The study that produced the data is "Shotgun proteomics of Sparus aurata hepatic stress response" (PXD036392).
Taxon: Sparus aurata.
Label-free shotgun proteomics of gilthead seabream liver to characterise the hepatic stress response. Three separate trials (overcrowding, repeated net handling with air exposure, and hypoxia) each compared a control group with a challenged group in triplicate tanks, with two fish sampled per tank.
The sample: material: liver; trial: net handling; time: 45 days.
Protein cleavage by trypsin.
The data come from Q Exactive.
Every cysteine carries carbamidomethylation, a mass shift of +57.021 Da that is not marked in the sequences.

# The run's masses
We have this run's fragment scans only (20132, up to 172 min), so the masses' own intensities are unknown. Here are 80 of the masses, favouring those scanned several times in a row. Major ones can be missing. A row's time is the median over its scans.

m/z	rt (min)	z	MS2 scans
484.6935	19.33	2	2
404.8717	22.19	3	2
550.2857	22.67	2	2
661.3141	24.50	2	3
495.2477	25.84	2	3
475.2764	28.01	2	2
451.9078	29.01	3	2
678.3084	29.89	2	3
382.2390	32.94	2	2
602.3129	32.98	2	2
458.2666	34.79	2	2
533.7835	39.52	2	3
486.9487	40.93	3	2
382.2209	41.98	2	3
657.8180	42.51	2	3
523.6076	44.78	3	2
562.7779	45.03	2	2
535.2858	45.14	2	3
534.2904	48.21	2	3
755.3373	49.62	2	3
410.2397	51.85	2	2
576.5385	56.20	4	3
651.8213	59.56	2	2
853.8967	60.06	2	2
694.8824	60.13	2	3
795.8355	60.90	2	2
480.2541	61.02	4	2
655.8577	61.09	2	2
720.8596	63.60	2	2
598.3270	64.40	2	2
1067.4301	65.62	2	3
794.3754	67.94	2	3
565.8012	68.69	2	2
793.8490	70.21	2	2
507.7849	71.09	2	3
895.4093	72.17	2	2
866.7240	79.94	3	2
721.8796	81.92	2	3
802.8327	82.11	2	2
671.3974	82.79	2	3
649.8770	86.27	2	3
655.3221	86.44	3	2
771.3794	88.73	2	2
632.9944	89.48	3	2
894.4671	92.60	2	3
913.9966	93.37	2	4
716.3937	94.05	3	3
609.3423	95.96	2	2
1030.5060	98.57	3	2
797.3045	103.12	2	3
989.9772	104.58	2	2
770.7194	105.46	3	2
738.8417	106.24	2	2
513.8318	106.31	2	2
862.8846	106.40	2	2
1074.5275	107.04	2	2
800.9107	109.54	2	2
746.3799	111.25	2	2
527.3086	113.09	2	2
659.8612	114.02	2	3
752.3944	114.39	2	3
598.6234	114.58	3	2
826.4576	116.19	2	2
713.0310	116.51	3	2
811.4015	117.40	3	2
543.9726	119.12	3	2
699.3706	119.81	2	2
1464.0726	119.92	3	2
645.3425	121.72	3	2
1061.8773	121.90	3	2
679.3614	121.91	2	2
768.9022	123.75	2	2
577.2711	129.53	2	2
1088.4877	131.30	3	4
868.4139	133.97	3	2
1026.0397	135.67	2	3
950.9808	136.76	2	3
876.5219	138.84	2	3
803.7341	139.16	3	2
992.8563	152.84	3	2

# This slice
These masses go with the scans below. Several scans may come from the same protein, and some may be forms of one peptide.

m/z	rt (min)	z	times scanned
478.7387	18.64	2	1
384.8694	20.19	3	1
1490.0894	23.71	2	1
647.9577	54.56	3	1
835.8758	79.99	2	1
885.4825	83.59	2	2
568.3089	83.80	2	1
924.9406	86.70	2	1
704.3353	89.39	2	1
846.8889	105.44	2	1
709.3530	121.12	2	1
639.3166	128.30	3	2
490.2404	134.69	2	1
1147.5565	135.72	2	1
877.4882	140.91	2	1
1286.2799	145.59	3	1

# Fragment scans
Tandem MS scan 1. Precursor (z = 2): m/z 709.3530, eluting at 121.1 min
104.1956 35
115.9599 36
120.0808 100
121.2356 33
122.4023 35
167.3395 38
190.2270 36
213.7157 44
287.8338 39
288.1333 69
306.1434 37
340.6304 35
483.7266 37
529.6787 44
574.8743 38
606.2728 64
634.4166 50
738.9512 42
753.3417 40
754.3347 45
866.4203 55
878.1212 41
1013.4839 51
Peptide: AFSVFIFNSEEK
Match confidence: highly likely
Source protein: isopentenyl-diphosphate Delta-isomerase (IDI1, A0A671Z182)
Annotated peaks: 120.0808 is imm(F); 288.1333 is b3-H2O; 306.1434 is b3; 606.2728 is y5; 753.3417 is y6; 866.4203 is y7; 1013.4839 is y8

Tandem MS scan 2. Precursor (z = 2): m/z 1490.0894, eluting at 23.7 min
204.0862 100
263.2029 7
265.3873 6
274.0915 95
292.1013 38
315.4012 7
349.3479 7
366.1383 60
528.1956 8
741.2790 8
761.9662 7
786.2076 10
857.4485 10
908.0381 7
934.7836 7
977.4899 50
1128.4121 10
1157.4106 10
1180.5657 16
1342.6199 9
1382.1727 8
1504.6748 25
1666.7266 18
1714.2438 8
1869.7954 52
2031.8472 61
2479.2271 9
Peptide: no confident match

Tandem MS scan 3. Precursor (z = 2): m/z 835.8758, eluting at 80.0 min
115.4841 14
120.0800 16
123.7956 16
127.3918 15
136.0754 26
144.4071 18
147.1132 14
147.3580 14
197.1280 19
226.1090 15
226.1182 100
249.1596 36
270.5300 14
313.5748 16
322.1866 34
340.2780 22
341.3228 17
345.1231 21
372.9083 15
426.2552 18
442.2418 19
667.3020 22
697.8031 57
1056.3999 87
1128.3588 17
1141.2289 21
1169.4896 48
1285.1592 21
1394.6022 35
Peptide: YIPQINCDESEFR
Match confidence: highly likely
Source protein: Probable glycerol kinase (LOC115588215, A0A671X2P8)
Annotated peaks: 120.0800 is imm(F); 136.0754 is imm(Y); 226.1182 is int(PQ); 249.1596 is a2; 322.1866 is y2; 667.3020 is y5; 697.8031 is y11^2+; 1056.3999 is y8; 1169.4896 is y9; 1394.6022 is y11

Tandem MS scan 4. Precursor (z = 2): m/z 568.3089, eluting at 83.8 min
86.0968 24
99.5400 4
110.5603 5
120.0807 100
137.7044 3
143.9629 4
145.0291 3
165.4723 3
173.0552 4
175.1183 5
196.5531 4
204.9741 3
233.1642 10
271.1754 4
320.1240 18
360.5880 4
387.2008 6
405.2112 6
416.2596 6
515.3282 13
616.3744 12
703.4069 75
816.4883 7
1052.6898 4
Peptide: GDFISTVQLR
Match confidence: almost certain
Source protein: Malate dehydrogenase (MDH1, A0A671TE49)
Annotated peaks: 86.0968 is imm(L/I); 120.0807 is imm(F); 173.0552 is b2; 175.1183 is y1; 271.1754 is y2-NH3; 320.1240 is b3; 416.2596 is y3; 515.3282 is y4; 616.3744 is y5; 703.4069 is y6; 816.4883 is y7

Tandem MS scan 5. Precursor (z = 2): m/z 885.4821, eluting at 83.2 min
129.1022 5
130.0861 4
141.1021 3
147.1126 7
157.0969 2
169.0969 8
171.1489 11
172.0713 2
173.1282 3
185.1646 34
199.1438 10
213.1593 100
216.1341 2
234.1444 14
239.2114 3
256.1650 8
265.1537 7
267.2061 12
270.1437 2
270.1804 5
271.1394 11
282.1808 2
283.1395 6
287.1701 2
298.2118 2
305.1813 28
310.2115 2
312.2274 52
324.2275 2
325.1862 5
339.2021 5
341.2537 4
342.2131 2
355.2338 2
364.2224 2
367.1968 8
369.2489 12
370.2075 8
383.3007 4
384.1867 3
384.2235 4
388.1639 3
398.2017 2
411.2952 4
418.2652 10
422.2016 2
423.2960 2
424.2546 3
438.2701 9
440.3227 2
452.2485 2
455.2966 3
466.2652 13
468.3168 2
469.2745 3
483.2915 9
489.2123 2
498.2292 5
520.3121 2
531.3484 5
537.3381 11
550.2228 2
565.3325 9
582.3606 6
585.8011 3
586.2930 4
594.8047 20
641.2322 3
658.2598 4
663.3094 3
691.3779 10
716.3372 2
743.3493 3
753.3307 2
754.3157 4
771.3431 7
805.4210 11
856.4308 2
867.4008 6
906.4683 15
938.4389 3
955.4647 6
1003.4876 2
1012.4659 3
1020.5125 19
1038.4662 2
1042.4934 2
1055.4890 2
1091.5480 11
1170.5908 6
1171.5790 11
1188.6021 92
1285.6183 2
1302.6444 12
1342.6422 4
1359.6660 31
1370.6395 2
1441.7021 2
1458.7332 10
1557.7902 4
Peptide: VLVVGNPANTNCLIASK
Match confidence: almost certain
Source protein: Malate dehydrogenase (MDH1, A0A671TE49)
Annotated peaks: 129.1022 is y1-H2O; 130.0861 is y1-NH3; 141.1021 is int(PA-CO); 147.1126 is y1; 157.0969 is int(VG); 169.0969 is int(PA); 171.1489 is int(VV-CO); 172.0713 is int(GN); 185.1646 is a2; 199.1438 is int(VV); 213.1593 is b2; 216.1341 is y2-H2O; 234.1444 is y2; 256.1650 is int(VVG); 271.1394 is int(VGN); 283.1395 is int(NPA); 287.1701 is y3-H2O; 298.2118 is int(LIA); 305.1813 is y3; 312.2274 is b3; 369.2489 is int(LVVG); 370.2075 is int(VVGN); 383.3007 is a4; 384.1867 is int(PANT); 388.1639 is int(NCL); 411.2952 is b4; 418.2652 is y4; 440.3227 is a5; 468.3168 is b5; 489.2123 is int(TNCL); 498.2292 is int(PANTN); 531.3484 is y5; 565.3325 is b6-NH3; 582.3606 is b6; 585.8011 is y11-H2O^2+; 586.2930 is y11-NH3^2+; 594.8047 is y11^2+; 658.2598 is int(PANTNC); 691.3779 is y6; 805.4210 is y7; 906.4683 is y8; 1003.4876 is y9-NH3; 1020.5125 is y9; 1091.5480 is y10; 1170.5908 is y11-H2O; 1171.5790 is y11-NH3; 1188.6021 is y11; 1285.6183 is y12-NH3; 1302.6444 is y12; 1342.6422 is y13-NH3; 1359.6660 is y13; 1441.7021 is y14-NH3; 1458.7332 is y14; 1557.7902 is y15

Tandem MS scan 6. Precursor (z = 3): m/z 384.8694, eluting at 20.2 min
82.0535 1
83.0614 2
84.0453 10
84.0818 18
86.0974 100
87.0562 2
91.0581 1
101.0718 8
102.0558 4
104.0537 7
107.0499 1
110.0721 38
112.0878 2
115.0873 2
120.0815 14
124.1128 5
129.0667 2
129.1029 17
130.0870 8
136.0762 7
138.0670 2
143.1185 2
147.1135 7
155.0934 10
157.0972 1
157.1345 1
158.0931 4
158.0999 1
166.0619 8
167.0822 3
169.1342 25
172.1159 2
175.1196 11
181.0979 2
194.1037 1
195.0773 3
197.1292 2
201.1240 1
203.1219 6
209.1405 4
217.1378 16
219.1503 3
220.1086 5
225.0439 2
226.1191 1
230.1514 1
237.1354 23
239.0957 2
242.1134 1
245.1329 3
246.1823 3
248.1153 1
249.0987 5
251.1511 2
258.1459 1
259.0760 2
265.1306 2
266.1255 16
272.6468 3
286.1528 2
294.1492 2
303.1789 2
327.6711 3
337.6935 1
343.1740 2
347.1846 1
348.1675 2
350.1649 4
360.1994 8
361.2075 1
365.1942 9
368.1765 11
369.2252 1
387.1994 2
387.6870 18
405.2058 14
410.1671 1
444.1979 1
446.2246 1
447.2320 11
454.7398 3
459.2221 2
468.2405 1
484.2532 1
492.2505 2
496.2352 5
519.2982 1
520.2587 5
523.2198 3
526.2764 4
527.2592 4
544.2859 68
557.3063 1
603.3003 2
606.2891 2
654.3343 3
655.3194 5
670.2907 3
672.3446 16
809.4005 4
Peptide: IMVHQPSGGAR
Match confidence: almost certain
Source protein: ATP-dependent Clp protease proteolytic subunit (CLPP, A0A671TYB9)
Annotated peaks: 84.0453 is imm(Q-NH3); 86.0974 is imm(L/I); 101.0718 is imm(Q); 104.0537 is imm(M); 110.0721 is imm(H); 112.0878 is imm(R-NH3); 129.0667 is int(GA); 158.0931 is y1-NH3; 175.1196 is y1; 209.1405 is int(VH-CO); 217.1378 is a2; 226.1191 is int(QP); 237.1354 is int(VH); 242.1134 is int(PSG); 245.1329 is b2; 266.1255 is int(HQ); 272.6468 is y6^2+; 286.1528 is y3-NH3; 303.1789 is y3; 327.6711 is y7-H2O^2+; 343.1740 is y4-NH3; 360.1994 is y4; 365.1942 is int(VHQ); 368.1765 is int(MVH); 405.2058 is y8^2+; 446.2246 is y9-NH3^2+; 447.2320 is y5; 454.7398 is y9^2+; 496.2352 is int(MVHQ); 520.2587 is y10^2+; 526.2764 is y6-H2O; 527.2592 is y6-NH3; 544.2859 is y6; 654.3343 is y7-H2O; 655.3194 is y7-NH3; 672.3446 is y7; 809.4005 is y8

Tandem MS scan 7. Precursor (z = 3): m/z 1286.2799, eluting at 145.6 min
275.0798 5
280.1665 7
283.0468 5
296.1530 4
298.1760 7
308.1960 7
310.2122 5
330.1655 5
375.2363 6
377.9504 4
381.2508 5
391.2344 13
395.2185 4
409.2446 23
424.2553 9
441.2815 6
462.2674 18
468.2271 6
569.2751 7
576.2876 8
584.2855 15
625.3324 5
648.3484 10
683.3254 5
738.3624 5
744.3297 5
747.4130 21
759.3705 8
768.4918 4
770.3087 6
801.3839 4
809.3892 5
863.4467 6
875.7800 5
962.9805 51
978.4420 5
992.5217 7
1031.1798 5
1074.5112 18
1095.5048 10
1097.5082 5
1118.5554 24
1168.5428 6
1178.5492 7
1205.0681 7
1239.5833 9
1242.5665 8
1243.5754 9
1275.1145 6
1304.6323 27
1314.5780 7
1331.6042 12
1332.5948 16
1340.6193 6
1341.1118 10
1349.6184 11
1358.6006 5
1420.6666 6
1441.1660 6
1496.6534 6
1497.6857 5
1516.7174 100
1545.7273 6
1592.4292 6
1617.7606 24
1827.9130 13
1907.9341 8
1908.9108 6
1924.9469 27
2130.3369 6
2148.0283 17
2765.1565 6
Peptide: SNGLGPVMSGNTAYPVINCPPLTPDWGAQDVWSSLR
Match confidence: highly likely
Source protein: PurE domain-containing protein (PAICS, A0A671TYT7)
Annotated peaks: 275.0798 is int(NC); 308.1960 is int(PPL); 310.2122 is int(PVI); 375.2363 is y3; 409.2446 is int(PPLT); 424.2553 is int(PVIN); 462.2674 is y4; 468.2271 is int(CPPL); 584.2855 is int(PVINC); 625.3324 is b7; 648.3484 is y5; 738.3624 is b8-H2O; 747.4130 is y6; 809.3892 is y14^2+; 962.9805 is y17^2+; 1097.5082 is b12-H2O; 1118.5554 is y10; 1168.5428 is b13-H2O; 1304.6323 is y11; 1331.6042 is b14-H2O; 1332.5948 is b14-NH3; 1349.6184 is b14; 1516.7174 is y13; 1545.7273 is b16; 1617.7606 is y14; 1827.9130 is y16; 1907.9341 is y17-NH3; 1924.9469 is y17

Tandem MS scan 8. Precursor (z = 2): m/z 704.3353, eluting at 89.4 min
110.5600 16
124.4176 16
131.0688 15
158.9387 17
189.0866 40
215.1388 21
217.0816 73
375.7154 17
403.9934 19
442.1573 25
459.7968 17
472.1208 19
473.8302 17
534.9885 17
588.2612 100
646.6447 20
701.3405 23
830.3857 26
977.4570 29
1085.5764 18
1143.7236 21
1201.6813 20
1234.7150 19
Peptide: SELTFELPDNDK
Match confidence: highly likely
Source protein: Transmembrane p24 trafficking protein 3 (TMED3, A0A671WN25)
Annotated peaks: 189.0866 is a2; 215.1388 is int(LT); 217.0816 is b2; 442.1573 is int(PDND); 588.2612 is y5; 701.3405 is y6; 830.3857 is y7; 977.4570 is y8

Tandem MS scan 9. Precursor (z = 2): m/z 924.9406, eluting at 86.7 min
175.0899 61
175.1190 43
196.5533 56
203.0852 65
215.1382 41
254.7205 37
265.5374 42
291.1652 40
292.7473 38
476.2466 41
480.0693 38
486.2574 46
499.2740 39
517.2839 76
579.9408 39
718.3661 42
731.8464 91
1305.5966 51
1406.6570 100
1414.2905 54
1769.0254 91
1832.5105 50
Peptide: LTGDVLSDWTEDEGRR
Match confidence: highly likely
Source protein: Aspartate dehydrogenase domain-containing protein (aspdh, A0A671VRU8)
Annotated peaks: 175.1190 is y1; 215.1382 is b2; 486.2574 is b5; 499.2740 is y4-H2O; 517.2839 is y4; 731.8464 is y12^2+

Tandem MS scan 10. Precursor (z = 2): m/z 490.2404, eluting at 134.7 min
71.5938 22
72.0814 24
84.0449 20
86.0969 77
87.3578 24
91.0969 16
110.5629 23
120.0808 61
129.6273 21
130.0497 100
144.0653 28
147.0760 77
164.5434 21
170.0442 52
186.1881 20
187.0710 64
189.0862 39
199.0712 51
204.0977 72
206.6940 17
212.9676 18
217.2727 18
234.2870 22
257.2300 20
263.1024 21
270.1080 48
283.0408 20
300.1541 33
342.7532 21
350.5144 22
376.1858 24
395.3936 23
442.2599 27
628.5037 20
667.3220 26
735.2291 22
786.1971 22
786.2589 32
Peptide: DTALDFLGQ
Match confidence: about even
Source protein: Malate dehydrogenase (MDH1, A0A671TE49), if the peptide is right
Annotated peaks: 84.0449 is imm(Q-NH3); 86.0969 is imm(L/I); 120.0808 is imm(F); 130.0497 is y1-NH3; 147.0760 is y1; 187.0710 is y2-NH3; 189.0862 is a2; 199.0712 is b2-H2O; 204.0977 is y2; 263.1024 is int(DF); 270.1080 is b3-H2O; 300.1541 is y3-NH3; 376.1858 is int(LDF)

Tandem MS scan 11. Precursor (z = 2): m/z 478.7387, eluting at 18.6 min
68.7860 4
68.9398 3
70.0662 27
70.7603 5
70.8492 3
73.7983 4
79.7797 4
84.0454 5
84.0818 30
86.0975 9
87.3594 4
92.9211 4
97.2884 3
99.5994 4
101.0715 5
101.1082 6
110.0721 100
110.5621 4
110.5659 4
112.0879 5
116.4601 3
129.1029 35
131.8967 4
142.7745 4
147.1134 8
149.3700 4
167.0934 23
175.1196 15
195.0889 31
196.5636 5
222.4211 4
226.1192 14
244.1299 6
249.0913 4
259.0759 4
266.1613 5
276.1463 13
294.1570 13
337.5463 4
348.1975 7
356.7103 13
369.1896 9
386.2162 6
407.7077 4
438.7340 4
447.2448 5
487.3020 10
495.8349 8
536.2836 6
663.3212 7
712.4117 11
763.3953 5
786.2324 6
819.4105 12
Peptide: HGVYNPNR
Match confidence: highly likely
Source protein: Malate dehydrogenase (MDH2, A0A671X6Z0)
Annotated peaks: 70.0662 is imm(P); 110.0721 is imm(H); 112.0879 is imm(R-NH3); 167.0934 is a2; 175.1196 is y1; 195.0889 is b2; 266.1613 is a3; 276.1463 is b3-H2O; 294.1570 is b3; 369.1896 is y3-NH3; 386.2162 is y3; 663.3212 is y5; 819.4105 is y7

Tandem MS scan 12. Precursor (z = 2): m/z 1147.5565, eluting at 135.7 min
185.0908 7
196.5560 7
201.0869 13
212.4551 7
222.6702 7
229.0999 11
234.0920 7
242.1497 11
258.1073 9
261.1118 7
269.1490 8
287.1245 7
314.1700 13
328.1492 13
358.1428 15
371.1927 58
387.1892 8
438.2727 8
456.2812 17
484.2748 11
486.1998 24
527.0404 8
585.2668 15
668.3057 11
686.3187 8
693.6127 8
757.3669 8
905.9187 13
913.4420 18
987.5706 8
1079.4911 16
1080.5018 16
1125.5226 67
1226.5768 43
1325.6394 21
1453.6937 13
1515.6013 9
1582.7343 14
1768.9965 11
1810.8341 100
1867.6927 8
Peptide: AELGIPMEQVTPDEMTYLTR
Match confidence: almost certain
Source protein: isopentenyl-diphosphate Delta-isomerase (IDI1, A0A671Z182)
Annotated peaks: 201.0869 is b2; 229.0999 is int(PM); 258.1073 is int(EQ); 314.1700 is b3; 358.1428 is int(PME); 371.1927 is b4; 456.2812 is a5; 484.2748 is b5; 486.1998 is int(PMEQ); 585.2668 is int(PMEQV); 686.3187 is int(PMEQVT); 905.9187 is y15^2+; 913.4420 is y7; 1125.5226 is y9; 1226.5768 is y10; 1325.6394 is y11; 1453.6937 is y12; 1582.7343 is y13; 1810.8341 is y15

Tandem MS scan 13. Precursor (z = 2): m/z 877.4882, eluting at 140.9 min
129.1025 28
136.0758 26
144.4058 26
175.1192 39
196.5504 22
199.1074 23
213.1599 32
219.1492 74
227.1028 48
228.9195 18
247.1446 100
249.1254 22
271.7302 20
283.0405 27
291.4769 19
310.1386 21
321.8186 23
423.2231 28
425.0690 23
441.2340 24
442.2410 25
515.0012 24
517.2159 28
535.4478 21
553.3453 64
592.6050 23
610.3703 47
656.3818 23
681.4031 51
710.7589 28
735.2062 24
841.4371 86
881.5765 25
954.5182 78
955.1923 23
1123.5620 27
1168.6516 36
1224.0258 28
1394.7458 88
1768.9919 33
Peptide: VFLPETILCAGPPALR
Match confidence: almost certain
Source protein: LRRCT domain-containing protein (A0A671WBN0)
Annotated peaks: 175.1192 is y1; 199.1074 is int(PE-CO); 219.1492 is a2; 227.1028 is int(PE); 247.1446 is b2; 441.2340 is int(LPET); 553.3453 is y5; 610.3703 is y6; 681.4031 is y7; 841.4371 is y8; 954.5182 is y9; 1168.6516 is y11; 1394.7458 is y13

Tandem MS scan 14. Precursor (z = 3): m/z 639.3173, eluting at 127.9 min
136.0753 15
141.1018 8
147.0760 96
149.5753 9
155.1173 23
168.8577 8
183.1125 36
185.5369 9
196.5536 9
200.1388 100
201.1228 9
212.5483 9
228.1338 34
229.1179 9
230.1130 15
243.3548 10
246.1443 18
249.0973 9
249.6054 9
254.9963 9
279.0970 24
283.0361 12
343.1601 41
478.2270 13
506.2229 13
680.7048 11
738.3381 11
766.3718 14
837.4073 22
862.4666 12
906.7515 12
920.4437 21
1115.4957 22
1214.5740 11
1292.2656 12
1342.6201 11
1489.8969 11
Peptide: NIDYVAESIHEAVTQVQ
Match confidence: highly likely
Source protein: Aspartate aminotransferase (GOT1, A0A671W439)
Annotated peaks: 136.0753 is imm(Y); 147.0760 is y1; 183.1125 is int(SI-H2O); 200.1388 is a2; 201.1228 is int(SI); 228.1338 is b2; 229.1179 is y2-NH3; 230.1130 is int(TQ); 246.1443 is y2; 279.0970 is int(DY); 343.1601 is b3; 478.2270 is a4; 506.2229 is b4; 1342.6201 is b12

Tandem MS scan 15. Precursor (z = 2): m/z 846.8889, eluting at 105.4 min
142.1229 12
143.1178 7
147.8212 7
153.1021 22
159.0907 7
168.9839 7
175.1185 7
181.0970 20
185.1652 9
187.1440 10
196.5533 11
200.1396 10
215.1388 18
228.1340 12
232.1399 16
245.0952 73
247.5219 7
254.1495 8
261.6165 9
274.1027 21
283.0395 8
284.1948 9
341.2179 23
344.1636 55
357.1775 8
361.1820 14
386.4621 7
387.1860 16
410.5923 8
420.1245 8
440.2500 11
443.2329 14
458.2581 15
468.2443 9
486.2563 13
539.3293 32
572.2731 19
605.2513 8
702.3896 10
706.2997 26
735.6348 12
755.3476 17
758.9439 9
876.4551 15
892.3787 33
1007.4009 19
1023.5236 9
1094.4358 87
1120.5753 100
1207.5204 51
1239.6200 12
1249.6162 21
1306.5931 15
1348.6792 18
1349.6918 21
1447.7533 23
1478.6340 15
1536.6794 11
Relative to scan 9, the neutral mass is about 156.10 Da lighter. Shared peaks include scan 9's b2, b5 and y1. Moved by the same mass: scan 9's y4 to 361.1820 (y3 here).
Peptide: LTGDVLSDWTEDEGR
Match confidence: almost certain
Source protein: Aspartate dehydrogenase domain-containing protein (aspdh, A0A671VRU8)
Annotated peaks: 159.0907 is imm(W); 175.1185 is y1; 187.1440 is a2; 215.1388 is b2; 232.1399 is y2; 254.1495 is b3-H2O; 274.1027 is int(TGD); 361.1820 is y3; 387.1860 is b4; 458.2581 is a5; 468.2443 is b5-H2O; 486.2563 is b5; 605.2513 is y5; 706.2997 is y6; 892.3787 is y7; 1007.4009 is y8; 1094.4358 is y9; 1207.5204 is y10; 1306.5931 is y11; 1478.6340 is y13

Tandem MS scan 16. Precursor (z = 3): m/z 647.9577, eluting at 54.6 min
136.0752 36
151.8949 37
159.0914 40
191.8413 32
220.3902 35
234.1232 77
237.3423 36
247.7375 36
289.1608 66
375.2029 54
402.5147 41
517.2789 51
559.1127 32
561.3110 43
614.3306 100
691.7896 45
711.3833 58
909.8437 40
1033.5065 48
Peptide: SSCLHDGSWSNPPPLCK
Match confidence: about even
Source protein: Beta-2-glycoprotein 1 (APOH, A0A671UAX0), if the peptide is right
Annotated peaks: 159.0914 is imm(W); 517.2789 is y4; 614.3306 is y5; 711.3833 is y6

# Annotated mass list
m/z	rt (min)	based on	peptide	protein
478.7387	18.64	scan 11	HGVYNPNR	MDH2
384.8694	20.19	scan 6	IMVHQPSGGAR	CLPP
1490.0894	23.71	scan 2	unknown	-
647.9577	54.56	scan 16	SSCLHDGSWSNPPPLCK (uncertain)	APOH, if the peptide is right
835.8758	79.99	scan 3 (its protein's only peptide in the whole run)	YIPQINCDESEFR	Probable glycerol kinase (A0A671X2P8) (rests on one peptide)
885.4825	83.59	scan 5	VLVVGNPANTNCLIASK	MDH1
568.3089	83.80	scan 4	GDFISTVQLR	MDH1
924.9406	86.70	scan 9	LTGDVLSDWTEDEGRR	aspdh
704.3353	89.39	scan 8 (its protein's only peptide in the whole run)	SELTFELPDNDK	TMED3 (rests on one peptide)
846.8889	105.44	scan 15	LTGDVLSDWTEDEGR	aspdh
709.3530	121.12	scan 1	AFSVFIFNSEEK	IDI1
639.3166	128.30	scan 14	NIDYVAESIHEAVTQVQ	GOT1
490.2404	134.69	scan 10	DTALDFLGQ (uncertain)	MDH1, if the peptide is right
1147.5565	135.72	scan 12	AELGIPMEQVTPDEMTYLTR	IDI1
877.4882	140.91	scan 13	VFLPETILCAGPPALR	LRRCT domain-containing protein (A0A671WBN0)
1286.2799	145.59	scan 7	SNGLGPVMSGNTAYPVINCPPLTPDWGAQDVWSSLR	PAICS

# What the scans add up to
- Scans 1 and 12: 2 peptides of isopentenyl-diphosphate Delta-isomerase (IDI1, A0A671Z182). These scans cover residues 114-125 and 175-194 of its 288 residues.
- Scans 4 and 5: 2 peptides of Malate dehydrogenase (MDH1, A0A671TE49). These scans cover residues 144-160 and 239-248 of its 351 residues. Scan 10 may belong here too.
- Scans 9 and 15: 2 peptides of Aspartate dehydrogenase domain-containing protein (aspdh, A0A671VRU8). These scans cover residues 160-175 of its 273 residues.